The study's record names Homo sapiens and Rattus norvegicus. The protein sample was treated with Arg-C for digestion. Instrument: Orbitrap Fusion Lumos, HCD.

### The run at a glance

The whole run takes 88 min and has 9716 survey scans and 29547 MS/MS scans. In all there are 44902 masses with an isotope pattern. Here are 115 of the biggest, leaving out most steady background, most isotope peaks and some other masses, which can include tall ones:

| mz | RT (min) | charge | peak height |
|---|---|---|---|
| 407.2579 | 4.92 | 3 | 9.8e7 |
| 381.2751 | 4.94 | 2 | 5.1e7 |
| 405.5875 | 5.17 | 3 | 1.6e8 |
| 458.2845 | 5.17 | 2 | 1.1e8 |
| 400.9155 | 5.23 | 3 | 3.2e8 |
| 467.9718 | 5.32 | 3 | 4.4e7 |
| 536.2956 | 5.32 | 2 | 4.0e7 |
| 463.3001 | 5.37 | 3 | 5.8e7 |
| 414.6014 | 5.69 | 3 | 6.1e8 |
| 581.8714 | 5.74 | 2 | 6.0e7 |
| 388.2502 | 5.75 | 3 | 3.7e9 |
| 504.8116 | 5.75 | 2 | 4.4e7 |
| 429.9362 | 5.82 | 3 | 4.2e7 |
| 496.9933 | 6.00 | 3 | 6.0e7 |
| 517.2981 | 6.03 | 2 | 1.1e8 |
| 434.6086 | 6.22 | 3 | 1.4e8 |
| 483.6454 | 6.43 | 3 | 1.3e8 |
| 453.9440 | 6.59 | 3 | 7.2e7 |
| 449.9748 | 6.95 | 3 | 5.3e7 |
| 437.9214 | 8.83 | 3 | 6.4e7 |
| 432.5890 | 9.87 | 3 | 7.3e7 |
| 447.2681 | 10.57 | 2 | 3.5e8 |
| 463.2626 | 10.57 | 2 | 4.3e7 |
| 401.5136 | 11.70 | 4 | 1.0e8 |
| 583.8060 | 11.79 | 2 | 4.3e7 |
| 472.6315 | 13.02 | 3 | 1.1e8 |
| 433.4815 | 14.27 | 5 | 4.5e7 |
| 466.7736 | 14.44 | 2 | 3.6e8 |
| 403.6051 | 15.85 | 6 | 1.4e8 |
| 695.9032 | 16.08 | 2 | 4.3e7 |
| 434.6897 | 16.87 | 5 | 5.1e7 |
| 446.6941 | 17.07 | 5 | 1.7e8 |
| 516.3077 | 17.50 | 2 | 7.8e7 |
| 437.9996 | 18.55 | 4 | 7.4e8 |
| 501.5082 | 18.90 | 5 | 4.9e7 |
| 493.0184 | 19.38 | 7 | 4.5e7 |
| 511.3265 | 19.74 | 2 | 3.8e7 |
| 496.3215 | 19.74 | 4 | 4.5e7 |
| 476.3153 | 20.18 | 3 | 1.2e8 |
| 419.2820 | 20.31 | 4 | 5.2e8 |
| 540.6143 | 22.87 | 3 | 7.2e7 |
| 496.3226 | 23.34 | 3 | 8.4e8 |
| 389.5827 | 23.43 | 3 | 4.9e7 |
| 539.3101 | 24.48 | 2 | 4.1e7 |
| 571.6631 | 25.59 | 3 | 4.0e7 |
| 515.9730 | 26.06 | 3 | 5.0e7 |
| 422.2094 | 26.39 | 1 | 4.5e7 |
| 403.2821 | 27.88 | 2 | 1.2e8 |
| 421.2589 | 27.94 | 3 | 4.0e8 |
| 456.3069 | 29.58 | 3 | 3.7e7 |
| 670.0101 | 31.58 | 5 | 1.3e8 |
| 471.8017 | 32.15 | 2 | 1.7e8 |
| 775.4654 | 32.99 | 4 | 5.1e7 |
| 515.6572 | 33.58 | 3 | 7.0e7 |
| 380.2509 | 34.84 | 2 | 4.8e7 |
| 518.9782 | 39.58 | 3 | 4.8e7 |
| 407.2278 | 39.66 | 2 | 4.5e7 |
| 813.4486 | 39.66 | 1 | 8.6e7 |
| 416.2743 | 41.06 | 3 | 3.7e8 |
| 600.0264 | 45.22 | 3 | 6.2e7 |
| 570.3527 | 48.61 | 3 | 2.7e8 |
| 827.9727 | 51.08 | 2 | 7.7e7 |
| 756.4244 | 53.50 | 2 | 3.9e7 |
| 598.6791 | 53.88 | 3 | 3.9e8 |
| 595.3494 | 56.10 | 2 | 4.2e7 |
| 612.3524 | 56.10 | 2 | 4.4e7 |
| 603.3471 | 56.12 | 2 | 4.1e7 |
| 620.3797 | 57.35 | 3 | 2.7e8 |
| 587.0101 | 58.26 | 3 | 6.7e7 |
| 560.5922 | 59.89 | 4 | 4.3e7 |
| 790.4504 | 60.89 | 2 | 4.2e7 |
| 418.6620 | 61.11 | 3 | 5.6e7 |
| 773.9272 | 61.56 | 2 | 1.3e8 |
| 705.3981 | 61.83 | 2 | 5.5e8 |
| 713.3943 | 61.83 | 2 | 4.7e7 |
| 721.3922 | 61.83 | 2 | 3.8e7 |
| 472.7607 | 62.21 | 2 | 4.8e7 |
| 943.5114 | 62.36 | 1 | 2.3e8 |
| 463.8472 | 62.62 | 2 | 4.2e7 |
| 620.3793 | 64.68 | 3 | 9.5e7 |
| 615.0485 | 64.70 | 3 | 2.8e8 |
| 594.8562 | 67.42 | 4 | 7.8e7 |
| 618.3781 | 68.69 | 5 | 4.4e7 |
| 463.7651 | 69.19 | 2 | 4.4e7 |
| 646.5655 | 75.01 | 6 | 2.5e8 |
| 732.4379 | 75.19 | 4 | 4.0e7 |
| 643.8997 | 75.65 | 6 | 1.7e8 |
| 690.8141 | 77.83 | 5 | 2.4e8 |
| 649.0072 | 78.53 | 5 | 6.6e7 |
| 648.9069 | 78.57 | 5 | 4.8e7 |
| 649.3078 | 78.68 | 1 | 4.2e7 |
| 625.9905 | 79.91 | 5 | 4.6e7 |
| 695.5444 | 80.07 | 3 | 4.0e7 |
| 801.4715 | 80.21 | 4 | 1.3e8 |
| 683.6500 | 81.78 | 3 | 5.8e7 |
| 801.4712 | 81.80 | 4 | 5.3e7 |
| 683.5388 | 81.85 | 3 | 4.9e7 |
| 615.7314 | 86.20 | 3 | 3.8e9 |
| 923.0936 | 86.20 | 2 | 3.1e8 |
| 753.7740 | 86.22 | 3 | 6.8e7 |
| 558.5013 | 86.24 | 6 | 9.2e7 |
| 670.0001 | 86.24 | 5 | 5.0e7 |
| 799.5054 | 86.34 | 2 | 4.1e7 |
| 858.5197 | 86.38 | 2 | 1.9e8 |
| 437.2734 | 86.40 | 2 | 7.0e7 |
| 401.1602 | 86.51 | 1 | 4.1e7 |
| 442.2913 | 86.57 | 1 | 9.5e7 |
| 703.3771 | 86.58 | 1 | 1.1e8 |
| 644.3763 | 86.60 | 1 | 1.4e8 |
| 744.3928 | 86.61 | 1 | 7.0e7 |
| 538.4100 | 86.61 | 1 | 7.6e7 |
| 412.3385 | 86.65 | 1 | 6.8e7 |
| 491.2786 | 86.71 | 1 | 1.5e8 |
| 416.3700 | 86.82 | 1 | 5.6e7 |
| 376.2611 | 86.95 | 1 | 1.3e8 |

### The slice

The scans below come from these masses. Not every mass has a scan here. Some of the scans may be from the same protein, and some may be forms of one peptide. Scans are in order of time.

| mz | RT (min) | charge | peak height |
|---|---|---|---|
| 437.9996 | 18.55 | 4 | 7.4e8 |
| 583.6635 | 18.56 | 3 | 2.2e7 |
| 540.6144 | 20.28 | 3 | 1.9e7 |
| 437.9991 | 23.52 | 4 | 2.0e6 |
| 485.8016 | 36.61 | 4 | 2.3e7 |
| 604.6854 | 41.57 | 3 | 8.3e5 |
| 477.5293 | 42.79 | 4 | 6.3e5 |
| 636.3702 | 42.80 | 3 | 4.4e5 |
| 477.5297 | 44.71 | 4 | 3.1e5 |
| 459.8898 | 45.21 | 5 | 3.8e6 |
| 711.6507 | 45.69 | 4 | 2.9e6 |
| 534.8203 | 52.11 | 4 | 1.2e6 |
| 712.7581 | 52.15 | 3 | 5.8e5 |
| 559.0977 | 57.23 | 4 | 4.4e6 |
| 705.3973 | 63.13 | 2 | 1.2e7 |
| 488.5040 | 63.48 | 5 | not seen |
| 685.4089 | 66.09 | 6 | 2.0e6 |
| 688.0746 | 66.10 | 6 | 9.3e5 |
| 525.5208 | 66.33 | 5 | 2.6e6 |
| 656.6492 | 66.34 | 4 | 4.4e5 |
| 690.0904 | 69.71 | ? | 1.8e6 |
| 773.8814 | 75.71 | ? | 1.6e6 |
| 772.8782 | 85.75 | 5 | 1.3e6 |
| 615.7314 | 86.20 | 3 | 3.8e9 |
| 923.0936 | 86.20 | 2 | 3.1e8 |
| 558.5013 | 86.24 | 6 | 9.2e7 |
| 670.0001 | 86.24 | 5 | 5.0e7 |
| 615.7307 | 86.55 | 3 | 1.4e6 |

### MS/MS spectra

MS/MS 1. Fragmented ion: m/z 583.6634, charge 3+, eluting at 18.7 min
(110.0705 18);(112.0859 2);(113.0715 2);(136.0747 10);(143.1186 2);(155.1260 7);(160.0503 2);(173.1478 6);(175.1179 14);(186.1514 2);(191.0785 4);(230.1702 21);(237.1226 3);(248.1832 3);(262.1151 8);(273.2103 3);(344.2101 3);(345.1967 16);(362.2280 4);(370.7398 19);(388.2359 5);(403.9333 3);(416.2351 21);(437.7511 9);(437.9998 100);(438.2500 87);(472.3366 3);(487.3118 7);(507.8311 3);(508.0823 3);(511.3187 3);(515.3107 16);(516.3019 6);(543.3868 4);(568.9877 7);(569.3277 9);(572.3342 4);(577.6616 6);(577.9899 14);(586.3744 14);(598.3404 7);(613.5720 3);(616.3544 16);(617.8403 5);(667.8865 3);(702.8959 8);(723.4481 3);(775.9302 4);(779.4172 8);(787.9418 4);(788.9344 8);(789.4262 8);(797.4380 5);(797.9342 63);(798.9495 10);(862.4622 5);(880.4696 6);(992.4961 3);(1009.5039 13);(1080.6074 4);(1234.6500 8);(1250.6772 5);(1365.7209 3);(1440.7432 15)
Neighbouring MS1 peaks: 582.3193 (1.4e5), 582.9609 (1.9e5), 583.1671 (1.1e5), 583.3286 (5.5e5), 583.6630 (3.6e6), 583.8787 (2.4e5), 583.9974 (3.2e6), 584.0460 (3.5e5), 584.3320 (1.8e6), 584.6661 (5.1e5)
Likeliest peptide: [TMT6plex]-DAVTYTEHAK[TMT6plex]R [confident]
Fragment matches: 175.1179 y1; 370.7398 y4²⁺; 617.8403 y8²⁺; 702.8959 y10²⁺; 345.1967 b1; 416.2351 b2; 515.3107 b3; 616.3544 b4; 779.4172 b5; 880.4696 b6; 1009.5039 b7; 787.9418 b10²⁺; 723.4481 y4-NH3; 362.2280 y4-NH3²⁺; 598.3404 b4-H2O; 862.4622 b6-H2O; 388.2359 a2; 487.3118 a3; 577.6616 parent-H2O³⁺; 577.9899 parent-NH3³⁺; 110.0705 imm. H; 112.0859 imm. R-NH3; 136.0747 imm. Y; 230.1702 intact tag

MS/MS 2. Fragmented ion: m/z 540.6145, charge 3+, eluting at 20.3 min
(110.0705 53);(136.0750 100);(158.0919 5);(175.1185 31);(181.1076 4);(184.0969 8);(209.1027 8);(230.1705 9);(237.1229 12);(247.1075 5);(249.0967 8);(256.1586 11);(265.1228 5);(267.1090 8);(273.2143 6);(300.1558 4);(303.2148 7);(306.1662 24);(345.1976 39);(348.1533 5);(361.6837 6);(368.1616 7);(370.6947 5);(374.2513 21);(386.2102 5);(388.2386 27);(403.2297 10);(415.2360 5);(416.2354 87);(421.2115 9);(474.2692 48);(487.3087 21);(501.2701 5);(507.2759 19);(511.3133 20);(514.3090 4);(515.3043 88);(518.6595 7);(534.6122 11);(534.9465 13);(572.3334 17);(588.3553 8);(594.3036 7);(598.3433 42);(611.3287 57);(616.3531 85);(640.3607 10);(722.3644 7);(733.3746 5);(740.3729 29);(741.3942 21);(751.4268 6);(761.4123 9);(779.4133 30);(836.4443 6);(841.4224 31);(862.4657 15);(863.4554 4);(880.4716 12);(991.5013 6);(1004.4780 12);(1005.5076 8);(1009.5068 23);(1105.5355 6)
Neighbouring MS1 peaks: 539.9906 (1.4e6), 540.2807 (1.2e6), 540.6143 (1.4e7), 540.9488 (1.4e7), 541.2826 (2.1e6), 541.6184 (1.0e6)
Compared with scan 1, this peptide measures about 129.15 Da lighter. Recurring here: that scan's b1, b2, b3, b4, b5, b6, b7 and y1. Moved by the same mass, divided by the ion's charge: that scan's y4²⁺ to 306.1662.
Likeliest peptide: [TMT6plex]-DAVTYTEHAK[Succinyl]R [fairly confident]
Fragment matches: 175.1185 y1; 403.2297 y2; 474.2692 y3; 611.3287 y4; 306.1662 y4²⁺; 740.3729 y5; 370.6947 y5²⁺; 841.4224 y6; 421.2115 y6²⁺; 1004.4780 y7; 1105.5355 y8; 345.1976 b1; 416.2354 b2; 515.3043 b3; 616.3531 b4; 779.4133 b5; 880.4716 b6; 1009.5068 b7; 158.0919 y1-NH3; 386.2102 y2-NH3; 594.3036 y4-NH3; 722.3644 y5-H2O; 361.6837 y5-H2O²⁺; 598.3433 b4-H2O; 761.4123 b5-H2O; 862.4657 b6-H2O; 991.5013 b7-H2O; 388.2386 a2; 487.3087 a3; 588.3553 a4; 534.6122 parent-H2O³⁺; 534.9465 parent-NH3³⁺; 181.1076 int. HA-CO; 209.1027 int. HA; 249.0967 int. EH-H2O; 267.1090 int. EH; 300.1558 int. AK[Succinyl]; 110.0705 imm. H; 136.0750 imm. Y; 230.1705 intact tag

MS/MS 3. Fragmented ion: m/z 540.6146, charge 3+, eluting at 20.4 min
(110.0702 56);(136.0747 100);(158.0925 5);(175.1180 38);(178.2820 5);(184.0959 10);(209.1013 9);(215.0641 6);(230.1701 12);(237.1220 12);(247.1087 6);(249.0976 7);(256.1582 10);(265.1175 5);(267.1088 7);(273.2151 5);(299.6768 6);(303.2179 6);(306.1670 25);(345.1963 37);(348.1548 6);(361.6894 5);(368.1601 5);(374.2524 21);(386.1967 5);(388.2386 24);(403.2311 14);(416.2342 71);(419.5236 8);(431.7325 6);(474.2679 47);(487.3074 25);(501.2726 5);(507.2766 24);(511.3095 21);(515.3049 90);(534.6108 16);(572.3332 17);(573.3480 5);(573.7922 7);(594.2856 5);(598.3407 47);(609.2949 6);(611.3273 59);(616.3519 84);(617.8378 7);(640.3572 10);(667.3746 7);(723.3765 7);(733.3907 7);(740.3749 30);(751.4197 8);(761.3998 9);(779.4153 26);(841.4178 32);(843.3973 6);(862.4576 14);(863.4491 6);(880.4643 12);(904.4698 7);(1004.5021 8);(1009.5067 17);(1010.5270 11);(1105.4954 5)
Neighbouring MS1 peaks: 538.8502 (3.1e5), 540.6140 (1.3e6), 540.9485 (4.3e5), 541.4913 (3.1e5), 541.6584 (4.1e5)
Same precursor as scan 2 and at about the same time. Recurring here: that scan's b7, y1, y2, y3, y4, y4²⁺, y5 and y6.
Likeliest peptide: [TMT6plex]-DAVTYTEHAK[Succinyl]R [fairly confident]
Fragment matches: 175.1180 y1; 403.2311 y2; 474.2679 y3; 611.3273 y4; 306.1670 y4²⁺; 740.3749 y5; 841.4178 y6; 345.1963 b1; 416.2342 b2; 515.3049 b3; 616.3519 b4; 779.4153 b5; 880.4643 b6; 1009.5067 b7; 573.7922 b8²⁺; 158.0925 y1-NH3; 594.2856 y9-NH3²⁺; 598.3407 b4-H2O; 761.3998 b5-H2O; 862.4576 b6-H2O; 388.2386 a2; 487.3074 a3; 751.4197 a5; 534.6108 parent-H2O³⁺; 237.1220 int. TY-CO; 247.1087 int. TY-H2O; 249.0976 int. EH-H2O; 265.1175 int. TY; 267.1088 int. EH; 368.1601 int. TEH; 110.0702 imm. H; 136.0747 imm. Y; 230.1701 intact tag

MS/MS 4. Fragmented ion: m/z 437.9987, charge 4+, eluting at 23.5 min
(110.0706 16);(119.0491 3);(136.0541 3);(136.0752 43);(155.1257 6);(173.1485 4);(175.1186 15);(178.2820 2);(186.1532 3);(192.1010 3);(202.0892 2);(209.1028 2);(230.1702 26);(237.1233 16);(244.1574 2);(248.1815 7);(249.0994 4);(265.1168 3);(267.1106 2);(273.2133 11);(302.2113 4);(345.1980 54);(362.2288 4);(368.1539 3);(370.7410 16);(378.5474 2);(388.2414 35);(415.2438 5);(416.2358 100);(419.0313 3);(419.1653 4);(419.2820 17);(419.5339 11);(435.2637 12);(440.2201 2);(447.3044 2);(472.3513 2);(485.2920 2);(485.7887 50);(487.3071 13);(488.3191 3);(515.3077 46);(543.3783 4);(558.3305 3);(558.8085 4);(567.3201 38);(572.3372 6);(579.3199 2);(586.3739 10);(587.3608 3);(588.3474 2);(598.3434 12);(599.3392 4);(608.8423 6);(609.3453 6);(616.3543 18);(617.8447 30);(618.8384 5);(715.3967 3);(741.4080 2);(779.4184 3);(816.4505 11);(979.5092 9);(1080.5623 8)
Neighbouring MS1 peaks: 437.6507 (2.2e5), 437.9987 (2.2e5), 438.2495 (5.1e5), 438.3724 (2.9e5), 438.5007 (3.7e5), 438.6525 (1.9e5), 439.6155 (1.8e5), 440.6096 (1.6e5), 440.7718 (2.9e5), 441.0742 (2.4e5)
Same neutral mass as scan 1, at another charge, but 5 min later. The peaks in common include that scan's b1, b2, b3, b4, b5, y1, y4²⁺ and y8²⁺.
Likeliest peptide: [TMT6plex]-DAVTYTEHAK[TMT6plex]R [confident]
Fragment matches: 175.1186 y1; 302.2113 y3²⁺; 370.7410 y4²⁺; 435.2637 y5²⁺; 485.7887 y6²⁺; 567.3201 y7²⁺; 378.5474 y7³⁺; 617.8447 y8²⁺; 345.1980 b1; 416.2358 b2; 515.3077 b3; 616.3543 b4; 779.4184 b5; 362.2288 y4-NH3²⁺; 558.8085 y7-NH3²⁺; 608.8423 y8-H2O²⁺; 598.3434 b4-H2O; 388.2414 a2; 487.3071 a3; 209.1028 int. HA; 249.0994 int. EH-H2O; 267.1106 int. EH; 110.0706 imm. H; 136.0752 imm. Y; 230.1702 intact tag; 609.3453 y8-H2O²⁺+i

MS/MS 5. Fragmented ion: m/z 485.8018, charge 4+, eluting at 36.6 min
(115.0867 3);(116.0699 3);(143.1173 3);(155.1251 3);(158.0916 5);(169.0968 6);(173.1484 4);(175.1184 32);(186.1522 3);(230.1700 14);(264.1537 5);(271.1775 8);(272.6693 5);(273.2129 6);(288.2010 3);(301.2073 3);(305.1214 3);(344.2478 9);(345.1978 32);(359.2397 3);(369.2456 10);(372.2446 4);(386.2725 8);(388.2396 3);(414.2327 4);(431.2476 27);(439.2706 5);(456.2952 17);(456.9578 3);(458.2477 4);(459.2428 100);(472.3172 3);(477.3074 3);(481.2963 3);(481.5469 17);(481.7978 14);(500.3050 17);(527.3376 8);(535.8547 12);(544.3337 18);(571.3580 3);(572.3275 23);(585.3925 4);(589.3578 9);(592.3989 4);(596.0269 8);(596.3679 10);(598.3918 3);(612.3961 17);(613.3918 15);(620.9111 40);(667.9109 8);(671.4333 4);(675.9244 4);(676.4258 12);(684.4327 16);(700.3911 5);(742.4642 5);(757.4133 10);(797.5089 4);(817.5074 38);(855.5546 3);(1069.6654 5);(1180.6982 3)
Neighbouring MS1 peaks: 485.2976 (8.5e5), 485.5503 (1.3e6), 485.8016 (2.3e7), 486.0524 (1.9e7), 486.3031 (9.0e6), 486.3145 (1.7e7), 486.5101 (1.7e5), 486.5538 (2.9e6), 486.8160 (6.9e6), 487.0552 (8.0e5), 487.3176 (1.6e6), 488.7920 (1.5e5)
Likeliest peptide: [TMT6plex]-DNIQGITK[TMT6plex]PAIRR [confident]
Fragment matches: 175.1184 y1; 612.3961 y5; 535.8547 y7²⁺; 592.3989 y8²⁺; 620.9111 y9²⁺; 456.9578 y10³⁺; 345.1978 b1; 459.2428 b2; 572.3275 b3; 700.3911 b4; 757.4133 b5; 589.3578 b12³⁺; 158.0916 y1-NH3; 527.3376 y7-NH3²⁺; 675.9244 y10-H2O²⁺; 676.4258 y10-NH3²⁺; 431.2476 a2; 544.3337 a3; 481.2963 parent-H2O⁴⁺; 481.5469 parent-NH3⁴⁺; 169.0968 int. PA; 230.1700 intact tag; 481.7978 parent-NH3⁴⁺+i

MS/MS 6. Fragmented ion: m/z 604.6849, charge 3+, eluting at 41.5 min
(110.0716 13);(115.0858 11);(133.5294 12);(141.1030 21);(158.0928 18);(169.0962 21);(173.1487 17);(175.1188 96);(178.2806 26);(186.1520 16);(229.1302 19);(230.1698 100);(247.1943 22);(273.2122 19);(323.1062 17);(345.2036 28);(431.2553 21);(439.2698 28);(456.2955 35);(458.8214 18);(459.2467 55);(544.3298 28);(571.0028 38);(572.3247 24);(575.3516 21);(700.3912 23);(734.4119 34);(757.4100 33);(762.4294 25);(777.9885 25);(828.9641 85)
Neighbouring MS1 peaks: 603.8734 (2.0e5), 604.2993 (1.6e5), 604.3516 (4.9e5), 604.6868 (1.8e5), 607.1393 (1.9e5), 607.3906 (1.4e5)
Likeliest peptide: [TMT6plex]-DNIQGITK[Succinyl]PAIRR via the M+1 peak [fairly confident]
Fragment matches: 175.1188 y1; 345.2036 b1; 459.2467 b2; 572.3247 b3; 700.3912 b4; 757.4100 b5; 158.0928 y1-NH3; 431.2553 a2; 544.3298 a3

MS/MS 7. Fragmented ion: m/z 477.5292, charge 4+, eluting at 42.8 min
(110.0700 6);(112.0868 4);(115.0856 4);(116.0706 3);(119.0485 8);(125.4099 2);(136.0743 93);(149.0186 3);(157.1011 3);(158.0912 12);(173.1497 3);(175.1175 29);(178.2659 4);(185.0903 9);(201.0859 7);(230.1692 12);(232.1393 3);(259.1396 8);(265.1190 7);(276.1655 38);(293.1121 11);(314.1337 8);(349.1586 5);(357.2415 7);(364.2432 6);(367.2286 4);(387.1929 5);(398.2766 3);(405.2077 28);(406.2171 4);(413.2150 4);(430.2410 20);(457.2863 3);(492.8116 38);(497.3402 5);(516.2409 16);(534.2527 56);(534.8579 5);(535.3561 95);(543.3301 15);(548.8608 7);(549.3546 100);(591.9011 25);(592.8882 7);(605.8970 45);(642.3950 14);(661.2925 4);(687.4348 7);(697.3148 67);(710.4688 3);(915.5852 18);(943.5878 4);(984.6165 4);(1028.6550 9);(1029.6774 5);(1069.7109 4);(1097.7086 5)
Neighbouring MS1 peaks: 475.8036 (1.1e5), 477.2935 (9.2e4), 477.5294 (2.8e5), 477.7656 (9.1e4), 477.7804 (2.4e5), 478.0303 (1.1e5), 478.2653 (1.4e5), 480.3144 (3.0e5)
Likeliest peptide: GGVK[TMT6plex]RISGLIYEETR [confident]
Fragment matches: 175.1175 y1; 276.1655 y2; 405.2077 y3; 534.2527 y4; 697.3148 y5; 349.1586 y5²⁺; 364.2432 b5²⁺; 984.6165 b8; 492.8116 b8²⁺; 1097.7086 b9; 549.3546 b9²⁺; 605.8970 b10²⁺; 687.4348 b11²⁺; 158.0912 y1-NH3; 259.1396 y2-NH3; 516.2409 y4-H2O; 1069.7109 a9; 265.1190 int. YE-CO; 293.1121 int. YE; 112.0868 imm. R-NH3; 136.0743 imm. Y; 230.1692 intact tag

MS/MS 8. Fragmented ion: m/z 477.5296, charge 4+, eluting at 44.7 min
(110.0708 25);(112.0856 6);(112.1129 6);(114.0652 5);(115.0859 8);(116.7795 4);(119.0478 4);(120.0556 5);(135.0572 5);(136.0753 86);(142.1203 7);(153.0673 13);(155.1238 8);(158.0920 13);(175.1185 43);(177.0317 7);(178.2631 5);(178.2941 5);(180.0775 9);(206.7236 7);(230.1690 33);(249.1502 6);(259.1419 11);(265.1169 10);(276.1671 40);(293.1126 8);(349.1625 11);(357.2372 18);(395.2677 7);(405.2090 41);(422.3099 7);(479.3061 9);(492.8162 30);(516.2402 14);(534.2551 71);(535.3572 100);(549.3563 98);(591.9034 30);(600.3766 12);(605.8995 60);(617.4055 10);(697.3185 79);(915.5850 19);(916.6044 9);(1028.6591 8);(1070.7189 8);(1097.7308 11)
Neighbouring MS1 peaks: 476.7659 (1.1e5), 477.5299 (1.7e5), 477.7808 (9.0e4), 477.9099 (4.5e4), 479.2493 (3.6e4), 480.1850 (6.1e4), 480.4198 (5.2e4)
The same precursor as scan 7, but 2 min later. Recurring here: that scan's b9²⁺, b10²⁺, y1, y2, y3, y4, y5 and y5²⁺.
Likeliest peptide: GGVK[TMT6plex]RISGLIYEETR [confident]
Fragment matches: 175.1185 y1; 276.1671 y2; 405.2090 y3; 534.2551 y4; 697.3185 y5; 349.1625 y5²⁺; 492.8162 b8²⁺; 549.3563 b9²⁺; 605.8995 b10²⁺; 158.0920 y1-NH3; 259.1419 y2-NH3; 516.2402 y4-H2O; 293.1126 int. YE; 136.0753 imm. Y; 230.1690 intact tag

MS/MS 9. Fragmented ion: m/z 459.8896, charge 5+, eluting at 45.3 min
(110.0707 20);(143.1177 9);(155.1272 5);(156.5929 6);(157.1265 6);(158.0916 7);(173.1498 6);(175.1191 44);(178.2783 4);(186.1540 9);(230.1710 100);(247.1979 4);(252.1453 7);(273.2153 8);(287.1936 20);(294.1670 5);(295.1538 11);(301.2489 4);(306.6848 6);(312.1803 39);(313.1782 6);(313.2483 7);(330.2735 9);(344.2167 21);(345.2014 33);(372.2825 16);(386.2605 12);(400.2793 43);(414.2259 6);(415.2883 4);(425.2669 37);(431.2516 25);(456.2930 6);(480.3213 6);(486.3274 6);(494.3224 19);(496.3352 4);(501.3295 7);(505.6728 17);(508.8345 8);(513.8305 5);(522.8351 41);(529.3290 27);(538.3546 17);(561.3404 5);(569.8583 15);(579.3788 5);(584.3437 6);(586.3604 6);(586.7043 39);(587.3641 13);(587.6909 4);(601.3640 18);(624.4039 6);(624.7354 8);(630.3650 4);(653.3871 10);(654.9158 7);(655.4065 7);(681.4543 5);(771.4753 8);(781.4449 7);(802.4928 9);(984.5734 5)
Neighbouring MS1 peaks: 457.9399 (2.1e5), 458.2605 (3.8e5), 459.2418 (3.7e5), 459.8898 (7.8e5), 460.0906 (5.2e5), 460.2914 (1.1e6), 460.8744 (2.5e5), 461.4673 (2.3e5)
Likeliest peptide: [TMT6plex]-GLETK[TMT6plex]GIK[TMT6plex]QDLIHR [confident]
Fragment matches: 175.1191 y1; 312.1803 y2; 156.5929 y2²⁺; 425.2669 y3; 538.3546 y4; 653.3871 y5; 781.4449 y6; 569.8583 y7²⁺; 654.9158 y9²⁺; 287.1936 b1; 400.2793 b2; 529.3290 b3; 630.3650 b4; 494.3224 b5²⁺; 522.8351 b6²⁺; 579.3788 b7²⁺; 505.6728 b8³⁺; 586.7043 b10³⁺; 624.4039 b11³⁺; 158.0916 y1-NH3; 295.1538 y2-NH3; 561.3404 y7-NH3²⁺; 513.8305 b6-H2O²⁺; 372.2825 a2; 501.3295 a3; 456.2930 parent-H2O⁵⁺; 415.2883 int. K[TMT6plex]G; 486.3274 int. K[TMT6plex]Q; 110.0707 imm. H; 230.1710 intact tag; 624.7354 b11³⁺+i

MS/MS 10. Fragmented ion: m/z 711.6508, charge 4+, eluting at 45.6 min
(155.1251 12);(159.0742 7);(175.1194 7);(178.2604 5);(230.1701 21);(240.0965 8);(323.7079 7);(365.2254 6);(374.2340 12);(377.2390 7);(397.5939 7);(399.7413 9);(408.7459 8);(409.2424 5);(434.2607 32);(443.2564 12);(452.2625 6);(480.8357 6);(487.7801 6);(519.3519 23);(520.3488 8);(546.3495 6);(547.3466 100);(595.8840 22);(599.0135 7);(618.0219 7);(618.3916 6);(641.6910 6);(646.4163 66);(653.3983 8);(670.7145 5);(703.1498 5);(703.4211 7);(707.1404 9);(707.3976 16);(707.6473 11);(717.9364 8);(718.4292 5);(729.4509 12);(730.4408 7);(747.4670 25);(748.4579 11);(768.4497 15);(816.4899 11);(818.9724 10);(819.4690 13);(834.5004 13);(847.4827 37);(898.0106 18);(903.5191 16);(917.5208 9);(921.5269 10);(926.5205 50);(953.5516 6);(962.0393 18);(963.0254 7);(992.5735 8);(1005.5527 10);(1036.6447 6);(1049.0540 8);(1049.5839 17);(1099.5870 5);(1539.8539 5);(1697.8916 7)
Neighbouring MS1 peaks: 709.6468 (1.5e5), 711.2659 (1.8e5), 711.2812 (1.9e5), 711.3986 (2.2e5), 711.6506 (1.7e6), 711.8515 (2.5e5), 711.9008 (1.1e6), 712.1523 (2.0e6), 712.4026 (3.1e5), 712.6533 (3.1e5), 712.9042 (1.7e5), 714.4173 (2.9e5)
Likeliest peptide: [TMT6plex]-FGIVTSSAGTGTTEDTEAK[TMT6plex]K[TMT6plex]R [confident]
Fragment matches: 175.1194 y1; 480.8357 y4²⁺; 595.8840 y6²⁺; 397.5939 y6³⁺; 653.3983 y7²⁺; 717.9364 y8²⁺; 768.4497 y9²⁺; 818.9724 y10²⁺; 847.4827 y11²⁺; 898.0106 y12²⁺; 599.0135 y12³⁺; 926.5205 y13²⁺; 618.0219 y13³⁺; 962.0393 y14²⁺; 641.6910 y14³⁺; 1005.5527 y15²⁺; 670.7145 y15³⁺; 1049.0540 y16²⁺; 1099.5870 y17²⁺; 377.2390 b1; 434.2607 b2; 547.3466 b3; 646.4163 b4; 747.4670 b5; 834.5004 b6; 921.5269 b7; 992.5735 b8; 1049.5839 b9; 917.5208 y13-H2O²⁺; 729.4509 b5-H2O; 816.4899 b6-H2O; 903.5191 b7-H2O; 519.3519 a3; 707.1404 parent-H2O⁴⁺; 707.3976 parent-NH3⁴⁺; 230.1701 intact tag; 707.6473 parent-NH3⁴⁺+i; 819.4690 y10²⁺+i

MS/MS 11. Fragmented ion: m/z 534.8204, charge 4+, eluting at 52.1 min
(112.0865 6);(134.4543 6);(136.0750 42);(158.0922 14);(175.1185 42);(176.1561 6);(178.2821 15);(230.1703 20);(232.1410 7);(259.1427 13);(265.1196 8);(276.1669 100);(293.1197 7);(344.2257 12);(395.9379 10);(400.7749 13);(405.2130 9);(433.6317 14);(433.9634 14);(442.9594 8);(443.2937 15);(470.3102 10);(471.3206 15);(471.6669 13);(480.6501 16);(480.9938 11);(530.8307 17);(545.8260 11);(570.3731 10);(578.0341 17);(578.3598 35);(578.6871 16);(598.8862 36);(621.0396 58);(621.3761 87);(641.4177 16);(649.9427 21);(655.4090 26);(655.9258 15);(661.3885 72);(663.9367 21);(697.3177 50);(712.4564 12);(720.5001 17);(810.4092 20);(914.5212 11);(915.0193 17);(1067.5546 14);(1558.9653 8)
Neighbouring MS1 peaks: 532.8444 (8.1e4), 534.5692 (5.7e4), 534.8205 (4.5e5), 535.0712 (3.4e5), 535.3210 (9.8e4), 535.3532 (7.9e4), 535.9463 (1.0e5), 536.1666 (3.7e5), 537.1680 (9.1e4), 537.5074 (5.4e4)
Compared with scan 8, the neutral mass is about 229.16 Da heavier. The peaks in common include that scan's y1, y2, y3 and y5. Moved by the same mass, divided by the ion's charge: scan 8's b9²⁺ to 663.9367.
Likeliest peptide: [TMT6plex]-GGVK[TMT6plex]RISGLIYEETR [confident]
Fragment matches: 175.1185 y1; 276.1669 y2; 405.2130 y3; 697.3177 y5; 810.4092 y6; 1067.5546 y9; 400.7749 b4²⁺; 663.9367 b9²⁺; 442.9594 b9³⁺; 480.6501 b10³⁺; 621.0396 b13³⁺; 158.0922 y1-NH3; 259.1427 y2-NH3; 470.3102 b5-NH3²⁺; 570.3731 b7-NH3²⁺; 598.8862 b8-NH3²⁺; 112.0865 imm. R-NH3; 136.0750 imm. Y; 230.1703 intact tag; 621.3761 b13³⁺+i

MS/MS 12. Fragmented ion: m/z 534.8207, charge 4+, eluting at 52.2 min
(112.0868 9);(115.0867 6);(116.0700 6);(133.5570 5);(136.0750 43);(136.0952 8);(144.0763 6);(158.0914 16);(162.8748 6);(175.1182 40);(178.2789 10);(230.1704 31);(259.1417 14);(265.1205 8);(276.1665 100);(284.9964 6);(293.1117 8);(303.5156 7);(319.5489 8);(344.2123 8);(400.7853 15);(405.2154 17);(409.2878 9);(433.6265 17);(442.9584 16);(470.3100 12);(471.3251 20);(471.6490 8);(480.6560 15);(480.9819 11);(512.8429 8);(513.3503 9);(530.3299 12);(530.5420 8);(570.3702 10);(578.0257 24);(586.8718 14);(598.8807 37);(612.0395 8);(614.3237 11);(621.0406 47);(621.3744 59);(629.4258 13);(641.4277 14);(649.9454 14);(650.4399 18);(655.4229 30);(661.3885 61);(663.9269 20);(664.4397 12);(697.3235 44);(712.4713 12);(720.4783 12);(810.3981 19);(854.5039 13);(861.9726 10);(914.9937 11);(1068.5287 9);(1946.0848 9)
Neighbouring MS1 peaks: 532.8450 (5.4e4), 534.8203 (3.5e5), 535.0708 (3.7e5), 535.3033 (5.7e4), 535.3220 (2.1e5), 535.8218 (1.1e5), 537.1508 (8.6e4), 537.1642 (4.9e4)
Same precursor as scan 11 and at about the same time. The peaks in common include scan 11's b9³⁺, b10³⁺, b13³⁺, y1, y2, y3, y5 and y6.
Likeliest peptide: [TMT6plex]-GGVK[TMT6plex]RISGLIYEETR [confident]
Fragment matches: 175.1182 y1; 276.1665 y2; 405.2154 y3; 697.3235 y5; 810.3981 y6; 344.2123 b2; 319.5489 b5³⁺; 663.9269 b9²⁺; 442.9584 b9³⁺; 720.4783 b10²⁺; 480.6560 b10³⁺; 578.0257 b12³⁺; 621.0406 b13³⁺; 158.0914 y1-NH3; 259.1417 y2-NH3; 470.3100 b5-NH3²⁺; 570.3702 b7-NH3²⁺; 598.8807 b8-NH3²⁺; 655.4229 b9-NH3²⁺; 265.1205 int. YE-CO; 293.1117 int. YE; 112.0868 imm. R-NH3; 136.0750 imm. Y; 230.1704 intact tag; 621.3744 b13³⁺+i

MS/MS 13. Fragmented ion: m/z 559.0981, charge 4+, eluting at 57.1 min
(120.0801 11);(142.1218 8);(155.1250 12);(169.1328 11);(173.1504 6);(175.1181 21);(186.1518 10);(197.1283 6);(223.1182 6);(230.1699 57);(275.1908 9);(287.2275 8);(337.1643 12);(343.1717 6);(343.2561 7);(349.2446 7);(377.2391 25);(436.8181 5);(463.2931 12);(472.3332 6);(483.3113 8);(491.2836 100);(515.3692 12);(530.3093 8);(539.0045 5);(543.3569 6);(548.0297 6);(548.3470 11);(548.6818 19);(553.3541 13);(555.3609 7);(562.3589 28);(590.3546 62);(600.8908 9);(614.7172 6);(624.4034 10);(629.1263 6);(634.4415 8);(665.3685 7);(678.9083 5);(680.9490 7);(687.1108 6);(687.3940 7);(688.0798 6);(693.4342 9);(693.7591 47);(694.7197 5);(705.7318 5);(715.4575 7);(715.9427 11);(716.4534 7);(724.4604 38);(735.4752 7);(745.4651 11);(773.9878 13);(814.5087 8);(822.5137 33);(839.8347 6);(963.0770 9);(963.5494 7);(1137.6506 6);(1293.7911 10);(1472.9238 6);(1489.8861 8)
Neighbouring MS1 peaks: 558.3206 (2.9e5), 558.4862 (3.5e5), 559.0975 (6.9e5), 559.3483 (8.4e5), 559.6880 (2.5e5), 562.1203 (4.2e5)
Likeliest peptide: [TMT6plex]-FNVPVSLESK[TMT6plex]K[TMT6plex]AAR [confident]
Fragment matches: 175.1181 y1; 624.4034 y7²⁺; 680.9490 y8²⁺; 724.4604 y9²⁺; 483.3113 y9³⁺; 773.9878 y10²⁺; 822.5137 y11²⁺; 548.6818 y11³⁺; 377.2391 b1; 491.2836 b2; 590.3546 b3; 687.3940 b4; 715.4575 y9-H2O²⁺; 715.9427 y9-NH3²⁺; 349.2446 a1; 463.2931 a2; 562.3589 a3; 169.1328 int. VP-CO; 197.1283 int. VP; 120.0801 imm. F; 230.1699 intact tag

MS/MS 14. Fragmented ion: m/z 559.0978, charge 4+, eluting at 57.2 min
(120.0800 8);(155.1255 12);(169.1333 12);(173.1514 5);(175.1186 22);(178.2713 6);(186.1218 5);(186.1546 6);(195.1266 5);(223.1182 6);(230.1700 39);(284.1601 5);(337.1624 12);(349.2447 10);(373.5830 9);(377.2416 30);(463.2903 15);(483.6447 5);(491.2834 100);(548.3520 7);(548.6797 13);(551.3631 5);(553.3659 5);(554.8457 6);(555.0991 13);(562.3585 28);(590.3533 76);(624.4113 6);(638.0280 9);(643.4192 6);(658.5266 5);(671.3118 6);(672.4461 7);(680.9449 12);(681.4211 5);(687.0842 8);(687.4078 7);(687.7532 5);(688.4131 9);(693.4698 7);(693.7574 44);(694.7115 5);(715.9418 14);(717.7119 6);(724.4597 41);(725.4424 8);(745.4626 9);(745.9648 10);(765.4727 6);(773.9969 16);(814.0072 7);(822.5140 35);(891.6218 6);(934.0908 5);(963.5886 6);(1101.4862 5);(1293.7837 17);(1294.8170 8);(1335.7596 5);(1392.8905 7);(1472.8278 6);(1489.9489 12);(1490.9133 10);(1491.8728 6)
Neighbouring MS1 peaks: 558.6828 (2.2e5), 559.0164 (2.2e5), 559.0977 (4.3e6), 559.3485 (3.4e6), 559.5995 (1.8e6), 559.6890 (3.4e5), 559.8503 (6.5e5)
The same precursor as scan 13 and at about the same time. The peaks in common include scan 13's b3, b4, y1, y8²⁺, y9²⁺, y10²⁺, y11²⁺ and y11³⁺.
Likeliest peptide: [TMT6plex]-FNVPVSLESK[TMT6plex]K[TMT6plex]AAR [confident]
Fragment matches: 175.1186 y1; 373.5830 y6³⁺; 680.9449 y8²⁺; 724.4597 y9²⁺; 773.9969 y10²⁺; 822.5140 y11²⁺; 548.6797 y11³⁺; 377.2416 b1; 491.2834 b2; 590.3533 b3; 687.4078 b4; 687.0842 b13³⁺; 551.3631 y6-NH3²⁺; 715.9418 y9-NH3²⁺; 765.4727 y10-NH3²⁺; 814.0072 y11-NH3²⁺; 349.2447 a1; 463.2903 a2; 562.3585 a3; 554.8457 parent-NH3⁴⁺; 284.1601 int. PVS; 120.0800 imm. F; 230.1700 intact tag; 555.0991 parent-NH3⁴⁺+i

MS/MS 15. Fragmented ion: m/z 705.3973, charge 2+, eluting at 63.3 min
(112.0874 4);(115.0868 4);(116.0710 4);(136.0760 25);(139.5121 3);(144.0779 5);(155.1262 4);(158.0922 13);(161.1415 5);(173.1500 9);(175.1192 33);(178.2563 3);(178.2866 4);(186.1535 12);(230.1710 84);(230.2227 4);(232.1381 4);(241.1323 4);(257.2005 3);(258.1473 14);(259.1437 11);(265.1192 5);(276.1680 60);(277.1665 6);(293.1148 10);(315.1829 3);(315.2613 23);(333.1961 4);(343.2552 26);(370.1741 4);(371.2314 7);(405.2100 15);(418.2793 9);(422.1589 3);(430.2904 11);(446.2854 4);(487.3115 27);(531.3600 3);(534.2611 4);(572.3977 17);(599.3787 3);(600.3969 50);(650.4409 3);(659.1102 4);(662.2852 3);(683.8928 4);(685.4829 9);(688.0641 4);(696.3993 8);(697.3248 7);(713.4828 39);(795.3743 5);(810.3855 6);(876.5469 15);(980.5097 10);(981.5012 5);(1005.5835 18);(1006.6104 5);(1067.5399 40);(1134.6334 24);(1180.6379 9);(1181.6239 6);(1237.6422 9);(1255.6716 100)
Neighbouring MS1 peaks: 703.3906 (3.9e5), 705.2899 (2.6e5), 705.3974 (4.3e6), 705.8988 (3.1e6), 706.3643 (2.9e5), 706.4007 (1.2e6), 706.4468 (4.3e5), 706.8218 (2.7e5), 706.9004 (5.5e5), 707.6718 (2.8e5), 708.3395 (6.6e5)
Compared with scan 7, this peptide measures about 497.31 Da lighter. The peaks in common include that scan's y1, y2, y3, y4 and y5. Moved by the same mass: that scan's b8 to 487.3115 (b3 here), b9 to 600.3969 (b4 here).
Likeliest peptide: [TMT6plex]-ISGLIYEETR [confident]
Fragment matches: 175.1192 y1; 276.1680 y2; 405.2100 y3; 534.2611 y4; 697.3248 y5; 980.5097 y8; 1067.5399 y9; 343.2552 b1; 430.2904 b2; 487.3115 b3; 600.3969 b4; 713.4828 b5; 876.5469 b6; 1005.5835 b7; 1134.6334 b8; 158.0922 y1-NH3; 259.1437 y2-NH3; 315.2613 a1; 572.3977 a4; 685.4829 a5; 696.3993 parent-H2O²⁺; 258.1473 int. SGL; 265.1192 int. YE-CO; 293.1148 int. YE; 371.2314 int. SGLI; 422.1589 int. YEE; 112.0874 imm. R-NH3; 136.0760 imm. Y; 230.1710 intact tag

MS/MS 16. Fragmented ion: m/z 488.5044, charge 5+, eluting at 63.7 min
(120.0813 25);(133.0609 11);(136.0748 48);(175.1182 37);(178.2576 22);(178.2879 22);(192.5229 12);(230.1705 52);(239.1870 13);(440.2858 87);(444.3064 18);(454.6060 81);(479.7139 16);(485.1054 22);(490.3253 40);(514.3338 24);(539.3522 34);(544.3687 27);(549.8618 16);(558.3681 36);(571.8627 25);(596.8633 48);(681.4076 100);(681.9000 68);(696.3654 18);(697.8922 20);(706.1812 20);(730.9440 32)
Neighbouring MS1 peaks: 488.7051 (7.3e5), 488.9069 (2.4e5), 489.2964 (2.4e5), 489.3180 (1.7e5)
Likeliest peptide: [TMT6plex]-RK[TMT6plex]TVTAMDVVYALK[TMT6plex]R [confident]
Fragment matches: 175.1182 y1; 440.2858 y5²⁺; 539.3522 y7²⁺; 596.8633 y8²⁺; 697.8922 y10²⁺; 558.3681 b6²⁺; 681.4076 b8²⁺; 454.6060 b8³⁺; 730.9440 b9²⁺; 514.3338 b5-NH3²⁺; 549.8618 b6-NH3²⁺; 485.1054 parent-NH3⁵⁺; 136.0748 imm. Y; 230.1705 intact tag

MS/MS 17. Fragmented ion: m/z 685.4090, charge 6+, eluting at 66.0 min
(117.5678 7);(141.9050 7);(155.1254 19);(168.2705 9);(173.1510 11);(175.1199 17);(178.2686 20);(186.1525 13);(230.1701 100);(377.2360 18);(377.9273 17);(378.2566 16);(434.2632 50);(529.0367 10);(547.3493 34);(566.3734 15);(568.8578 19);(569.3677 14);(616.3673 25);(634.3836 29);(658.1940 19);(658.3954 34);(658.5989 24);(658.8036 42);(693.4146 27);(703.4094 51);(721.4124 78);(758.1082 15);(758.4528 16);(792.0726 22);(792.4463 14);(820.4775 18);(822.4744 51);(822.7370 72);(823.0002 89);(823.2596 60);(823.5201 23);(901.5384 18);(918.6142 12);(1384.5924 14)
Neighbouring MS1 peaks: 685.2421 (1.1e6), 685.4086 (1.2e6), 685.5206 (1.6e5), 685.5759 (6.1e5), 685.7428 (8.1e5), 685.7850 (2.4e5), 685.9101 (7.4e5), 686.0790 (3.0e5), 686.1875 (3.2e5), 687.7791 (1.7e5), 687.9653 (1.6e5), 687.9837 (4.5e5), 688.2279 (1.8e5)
Likeliest peptide: [TMT6plex]-FGISSVPTK[TMT6plex]GLSSDNK[TMT6plex]PMVNLDK[TMT6plex]LK[TMT6plex]ER via the M+1 peak [fairly confident]
Fragment matches: 175.1199 y1; 566.3734 y5²⁺; 377.9273 y5³⁺; 377.2360 b1; 434.2632 b2; 547.3493 b3; 634.3836 b4; 721.4124 b5; 820.4775 b6; 616.3673 b4-H2O; 703.4094 b5-H2O; 693.4146 a5; 569.3677 int. NK[TMT6plex]P; 230.1701 intact tag

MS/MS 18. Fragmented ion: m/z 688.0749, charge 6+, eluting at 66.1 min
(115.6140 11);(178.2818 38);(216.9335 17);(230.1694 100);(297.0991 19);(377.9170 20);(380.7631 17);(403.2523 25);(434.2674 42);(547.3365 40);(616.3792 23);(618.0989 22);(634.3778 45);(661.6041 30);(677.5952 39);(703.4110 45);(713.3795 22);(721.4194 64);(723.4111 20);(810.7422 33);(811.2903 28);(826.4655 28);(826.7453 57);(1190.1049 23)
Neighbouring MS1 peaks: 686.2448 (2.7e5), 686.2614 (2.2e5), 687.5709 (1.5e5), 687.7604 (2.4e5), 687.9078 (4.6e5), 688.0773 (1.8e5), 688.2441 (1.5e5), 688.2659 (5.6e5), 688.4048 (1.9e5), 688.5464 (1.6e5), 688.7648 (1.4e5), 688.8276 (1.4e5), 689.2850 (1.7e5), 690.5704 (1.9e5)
Likeliest peptide: [TMT6plex]-FGISSVPTK[TMT6plex]GLSSDNK[TMT6plex]PM[Oxidation]VNLDK[TMT6plex]LK[TMT6plex]ER via the M+1 peak [tentative]
Fragment matches: 434.2674 b2; 547.3365 b3; 634.3778 b4; 721.4194 b5; 703.4110 b5-H2O; 230.1694 intact tag

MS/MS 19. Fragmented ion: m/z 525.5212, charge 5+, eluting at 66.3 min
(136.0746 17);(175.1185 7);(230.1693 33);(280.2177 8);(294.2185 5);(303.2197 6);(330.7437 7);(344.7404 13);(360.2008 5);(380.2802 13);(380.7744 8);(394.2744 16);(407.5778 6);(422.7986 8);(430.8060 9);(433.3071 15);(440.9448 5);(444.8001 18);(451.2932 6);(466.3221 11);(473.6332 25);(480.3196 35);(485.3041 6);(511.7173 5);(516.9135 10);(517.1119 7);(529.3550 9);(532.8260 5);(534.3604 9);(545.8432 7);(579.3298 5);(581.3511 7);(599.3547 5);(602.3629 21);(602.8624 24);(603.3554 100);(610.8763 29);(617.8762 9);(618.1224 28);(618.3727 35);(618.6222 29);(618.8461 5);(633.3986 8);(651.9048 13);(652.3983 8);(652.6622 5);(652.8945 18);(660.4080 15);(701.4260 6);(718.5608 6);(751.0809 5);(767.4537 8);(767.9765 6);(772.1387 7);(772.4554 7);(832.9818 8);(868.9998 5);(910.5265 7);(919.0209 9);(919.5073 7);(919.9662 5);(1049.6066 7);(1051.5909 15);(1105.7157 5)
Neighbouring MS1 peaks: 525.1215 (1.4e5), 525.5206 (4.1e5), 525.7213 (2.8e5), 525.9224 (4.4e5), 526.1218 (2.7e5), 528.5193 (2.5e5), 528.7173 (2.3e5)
Likeliest peptide: [TMT6plex]-K[TMT6plex]TVTAMDVVYALK[TMT6plex]RQGR [confident]
Fragment matches: 175.1185 y1; 360.2008 y3; 610.8763 y8²⁺; 407.5778 y8³⁺; 660.4080 y9²⁺; 473.6332 y10³⁺; 767.4537 y11²⁺; 832.9818 y12²⁺; 579.3298 y13³⁺; 919.0209 y14²⁺; 294.2185 b1²⁺; 344.7404 b2²⁺; 394.2744 b3²⁺; 444.8001 b4²⁺; 480.3196 b5²⁺; 545.8432 b6²⁺; 603.3554 b7²⁺; 652.8945 b8²⁺; 485.3041 y6-NH3²⁺; 602.3629 y8-NH3²⁺; 651.9048 y9-NH3²⁺; 701.4260 y10-NH3²⁺; 136.0746 imm. Y; 230.1693 intact tag; 602.8624 y8-NH3²⁺+i

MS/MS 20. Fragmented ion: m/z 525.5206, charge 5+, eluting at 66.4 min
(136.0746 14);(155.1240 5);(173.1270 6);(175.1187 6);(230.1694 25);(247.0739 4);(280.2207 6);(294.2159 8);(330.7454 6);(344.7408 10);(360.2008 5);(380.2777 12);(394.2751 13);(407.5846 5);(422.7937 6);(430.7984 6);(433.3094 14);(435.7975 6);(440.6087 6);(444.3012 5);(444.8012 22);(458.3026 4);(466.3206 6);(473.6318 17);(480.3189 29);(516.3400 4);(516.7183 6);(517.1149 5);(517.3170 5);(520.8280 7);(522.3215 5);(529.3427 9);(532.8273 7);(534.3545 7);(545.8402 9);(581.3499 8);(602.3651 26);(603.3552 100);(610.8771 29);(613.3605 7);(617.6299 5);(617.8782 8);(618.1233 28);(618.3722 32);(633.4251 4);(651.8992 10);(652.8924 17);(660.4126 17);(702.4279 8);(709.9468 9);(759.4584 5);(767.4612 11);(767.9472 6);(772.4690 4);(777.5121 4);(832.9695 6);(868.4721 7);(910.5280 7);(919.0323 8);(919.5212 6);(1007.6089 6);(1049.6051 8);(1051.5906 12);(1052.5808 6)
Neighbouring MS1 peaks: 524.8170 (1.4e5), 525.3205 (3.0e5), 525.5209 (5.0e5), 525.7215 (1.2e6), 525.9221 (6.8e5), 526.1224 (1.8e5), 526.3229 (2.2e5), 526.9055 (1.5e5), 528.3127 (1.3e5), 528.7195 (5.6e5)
The same precursor as scan 19 and at about the same time. Shared peaks include that scan's y3, y8²⁺, y8³⁺, y9²⁺, y10³⁺, y11²⁺, y12²⁺ and y14²⁺.
Likeliest peptide: [TMT6plex]-K[TMT6plex]TVTAMDVVYALK[TMT6plex]RQGR [confident]
Fragment matches: 175.1187 y1; 360.2008 y3; 529.3427 y7²⁺; 610.8771 y8²⁺; 407.5846 y8³⁺; 660.4126 y9²⁺; 440.6087 y9³⁺; 709.9468 y10²⁺; 473.6318 y10³⁺; 767.4612 y11²⁺; 832.9695 y12²⁺; 919.0323 y14²⁺; 294.2159 b1²⁺; 344.7408 b2²⁺; 394.2751 b3²⁺; 444.8012 b4²⁺; 480.3189 b5²⁺; 545.8402 b6²⁺; 603.3552 b7²⁺; 652.8924 b8²⁺; 702.4279 b9²⁺; 520.8280 y7-NH3²⁺; 602.3651 y8-NH3²⁺; 651.8992 y9-NH3²⁺; 435.7975 b4-H2O²⁺; 247.0739 int. MD; 136.0746 imm. Y; 230.1694 intact tag

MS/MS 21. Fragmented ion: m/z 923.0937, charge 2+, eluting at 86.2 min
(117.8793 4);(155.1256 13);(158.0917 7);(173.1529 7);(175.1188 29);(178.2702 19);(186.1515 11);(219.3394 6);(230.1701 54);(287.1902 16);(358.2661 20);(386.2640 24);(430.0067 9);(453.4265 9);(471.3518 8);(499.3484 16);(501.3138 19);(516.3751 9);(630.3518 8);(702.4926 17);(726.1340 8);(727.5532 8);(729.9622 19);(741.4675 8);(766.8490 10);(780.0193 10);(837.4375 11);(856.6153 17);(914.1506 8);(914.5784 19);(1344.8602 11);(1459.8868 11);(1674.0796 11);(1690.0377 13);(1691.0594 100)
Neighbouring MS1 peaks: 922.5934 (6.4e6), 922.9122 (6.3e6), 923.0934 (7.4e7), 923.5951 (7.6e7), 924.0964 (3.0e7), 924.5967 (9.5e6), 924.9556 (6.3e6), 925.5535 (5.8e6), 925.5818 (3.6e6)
Likeliest peptide: [TMT6plex]-GVLK[TMT6plex]VFLENVIR [confident]
Fragment matches: 175.1188 y1; 501.3138 y4; 630.3518 y5; 287.1902 b1; 386.2640 b2; 499.3484 b3; 856.6153 b4; 1344.8602 b8; 729.9622 b9²⁺; 158.0917 y1-NH3; 358.2661 a2; 471.3518 a3; 914.5784 parent-NH3²⁺; 230.1701 intact tag

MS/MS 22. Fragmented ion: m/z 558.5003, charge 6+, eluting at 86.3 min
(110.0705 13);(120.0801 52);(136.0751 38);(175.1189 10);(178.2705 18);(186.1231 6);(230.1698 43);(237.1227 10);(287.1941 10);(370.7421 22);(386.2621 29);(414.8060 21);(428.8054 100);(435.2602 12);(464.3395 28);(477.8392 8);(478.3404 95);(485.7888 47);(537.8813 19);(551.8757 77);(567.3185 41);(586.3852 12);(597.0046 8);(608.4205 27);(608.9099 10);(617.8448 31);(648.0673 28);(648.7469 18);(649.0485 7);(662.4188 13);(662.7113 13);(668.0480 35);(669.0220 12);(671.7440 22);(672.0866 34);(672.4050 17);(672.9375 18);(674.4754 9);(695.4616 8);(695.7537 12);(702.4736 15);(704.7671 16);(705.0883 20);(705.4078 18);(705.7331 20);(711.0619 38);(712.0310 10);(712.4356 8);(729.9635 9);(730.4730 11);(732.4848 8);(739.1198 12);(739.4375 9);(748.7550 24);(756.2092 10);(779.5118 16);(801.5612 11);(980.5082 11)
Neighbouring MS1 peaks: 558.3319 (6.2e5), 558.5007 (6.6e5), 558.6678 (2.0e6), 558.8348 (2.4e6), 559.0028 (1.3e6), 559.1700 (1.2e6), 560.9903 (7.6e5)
Compared with scan 21, this peptide measures about 1500.79 Da heavier. Shared peaks include scan 21's b1, b2, b9²⁺ and y1.
Likeliest peptide: [TMT6plex]-GVLK[TMT6plex]VFLENVIRDAVTYTEHAK[TMT6plex]R [confident]
Fragment matches: 175.1189 y1; 370.7421 y4²⁺; 435.2602 y5²⁺; 485.7888 y6²⁺; 567.3185 y7²⁺; 617.8448 y8²⁺; 597.0046 y13³⁺; 668.0480 y15³⁺; 711.0619 y16³⁺; 748.7550 y17³⁺; 287.1941 b1; 386.2621 b2; 428.8054 b4²⁺; 478.3404 b5²⁺; 551.8757 b6²⁺; 608.4205 b7²⁺; 672.9375 b8²⁺; 729.9635 b9²⁺; 648.0673 b13³⁺; 671.7440 b14³⁺; 704.7671 b15³⁺; 586.3852 y3-NH3; 110.0705 imm. H; 120.0801 imm. F; 136.0751 imm. Y; 230.1698 intact tag

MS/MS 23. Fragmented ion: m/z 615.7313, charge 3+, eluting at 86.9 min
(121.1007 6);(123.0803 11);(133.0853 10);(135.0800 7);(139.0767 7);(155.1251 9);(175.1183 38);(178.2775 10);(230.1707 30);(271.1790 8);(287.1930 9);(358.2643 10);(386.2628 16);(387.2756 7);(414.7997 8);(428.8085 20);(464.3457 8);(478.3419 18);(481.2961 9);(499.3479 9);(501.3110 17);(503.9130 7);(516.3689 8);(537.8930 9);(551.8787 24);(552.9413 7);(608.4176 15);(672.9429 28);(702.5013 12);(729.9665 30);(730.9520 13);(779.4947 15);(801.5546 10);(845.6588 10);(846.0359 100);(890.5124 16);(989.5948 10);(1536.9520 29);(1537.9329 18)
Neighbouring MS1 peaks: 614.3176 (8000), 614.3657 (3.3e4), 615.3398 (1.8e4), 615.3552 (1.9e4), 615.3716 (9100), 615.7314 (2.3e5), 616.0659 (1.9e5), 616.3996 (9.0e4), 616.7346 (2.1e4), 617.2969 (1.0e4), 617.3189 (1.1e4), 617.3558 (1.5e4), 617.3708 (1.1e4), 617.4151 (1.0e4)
Same neutral mass as scan 21, at another charge. The peaks in common include that scan's b1, b2, b3, b9²⁺, y1 and y4.
Likeliest peptide: [TMT6plex]-GVLK[TMT6plex]VFLENVIR [confident]
Fragment matches: 175.1183 y1; 387.2756 y3; 501.3110 y4; 890.5124 y7; 989.5948 y8; 287.1930 b1; 386.2628 b2; 499.3479 b3; 428.8085 b4²⁺; 478.3419 b5²⁺; 551.8787 b6²⁺; 608.4176 b7²⁺; 672.9429 b8²⁺; 729.9665 b9²⁺; 779.4947 b10²⁺; 271.1790 y2-NH3; 358.2643 a2; 230.1707 intact tag

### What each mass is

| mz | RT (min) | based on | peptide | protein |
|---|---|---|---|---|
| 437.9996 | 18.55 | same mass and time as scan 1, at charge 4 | [TMT6plex]-DAVTYTEHAK[TMT6plex]R | H4C1 |
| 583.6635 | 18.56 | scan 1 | [TMT6plex]-DAVTYTEHAK[TMT6plex]R | H4C1 |
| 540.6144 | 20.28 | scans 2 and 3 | [TMT6plex]-DAVTYTEHAK[Succinyl]R | H4C1 |
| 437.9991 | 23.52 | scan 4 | [TMT6plex]-DAVTYTEHAK[TMT6plex]R | H4C1 |
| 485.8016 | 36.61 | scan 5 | [TMT6plex]-DNIQGITK[TMT6plex]PAIRR | H4C1 |
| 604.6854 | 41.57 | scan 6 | [TMT6plex]-DNIQGITK[Succinyl]PAIRR via the M+1 peak | H4C1 |
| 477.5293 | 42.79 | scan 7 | GGVK[TMT6plex]RISGLIYEETR | H4C1 |
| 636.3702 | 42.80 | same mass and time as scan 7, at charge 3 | GGVK[TMT6plex]RISGLIYEETR | H4C1 |
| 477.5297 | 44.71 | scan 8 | GGVK[TMT6plex]RISGLIYEETR | H4C1 |
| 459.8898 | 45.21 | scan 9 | [TMT6plex]-GLETK[TMT6plex]GIK[TMT6plex]QDLIHR | SARNP |
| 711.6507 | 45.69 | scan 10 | [TMT6plex]-FGIVTSSAGTGTTEDTEAK[TMT6plex]K[TMT6plex]R | SARNP |
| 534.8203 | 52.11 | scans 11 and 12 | [TMT6plex]-GGVK[TMT6plex]RISGLIYEETR | H4C1 |
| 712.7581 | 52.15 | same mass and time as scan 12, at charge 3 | [TMT6plex]-GGVK[TMT6plex]RISGLIYEETR | H4C1 |
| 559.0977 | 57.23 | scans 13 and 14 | [TMT6plex]-FNVPVSLESK[TMT6plex]K[TMT6plex]AAR | SARNP |
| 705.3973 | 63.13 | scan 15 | [TMT6plex]-ISGLIYEETR | H4C1 |
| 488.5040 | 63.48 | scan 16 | [TMT6plex]-RK[TMT6plex]TVTAMDVVYALK[TMT6plex]R | H4C1 |
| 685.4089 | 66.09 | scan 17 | [TMT6plex]-FGISSVPTK[TMT6plex]GLSSDNK[TMT6plex]PMVNLDK[TMT6plex]LK[TMT6plex]ER via the M+1 peak | SARNP |
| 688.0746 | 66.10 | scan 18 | [TMT6plex]-FGISSVPTK[TMT6plex]GLSSDNK[TMT6plex]PM[Oxidation]VNLDK[TMT6plex]LK[TMT6plex]ER via the M+1 peak (uncertain) | SARNP, if the peptide is right |
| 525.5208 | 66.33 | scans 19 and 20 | [TMT6plex]-K[TMT6plex]TVTAMDVVYALK[TMT6plex]RQGR | H4C1 |
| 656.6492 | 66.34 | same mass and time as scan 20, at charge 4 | [TMT6plex]-K[TMT6plex]TVTAMDVVYALK[TMT6plex]RQGR | H4C1 |
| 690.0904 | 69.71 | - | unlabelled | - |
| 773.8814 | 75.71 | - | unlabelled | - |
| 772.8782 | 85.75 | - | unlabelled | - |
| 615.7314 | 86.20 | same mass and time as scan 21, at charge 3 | [TMT6plex]-GVLK[TMT6plex]VFLENVIR | H4C1 |
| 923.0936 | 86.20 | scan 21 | [TMT6plex]-GVLK[TMT6plex]VFLENVIR | H4C1 |
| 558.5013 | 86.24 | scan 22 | [TMT6plex]-GVLK[TMT6plex]VFLENVIRDAVTYTEHAK[TMT6plex]R | H4C1 |
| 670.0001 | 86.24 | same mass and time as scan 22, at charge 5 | [TMT6plex]-GVLK[TMT6plex]VFLENVIRDAVTYTEHAK[TMT6plex]R | H4C1 |
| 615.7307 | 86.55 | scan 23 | [TMT6plex]-GVLK[TMT6plex]VFLENVIR | H4C1 |

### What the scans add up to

- Scans 1, 2, 3, 4, 5, 6, 7, 8, 11, 12, 15, 16, 19, 20, 21, 22 and 23: 8 peptides of Histone H4 (H4C1, P62805, Homo sapiens). These scans cover residues 25-37 and 42-96 of its 103 residues.
- Scans 9, 10, 13, 14 and 17: 4 peptides of SAP domain-containing ribonucleoprotein (SARNP, P82979, Homo sapiens). These scans cover residues 24-37, 110-123, 127-153 and 181-201 of its 210 residues. Scan 18 may belong here too.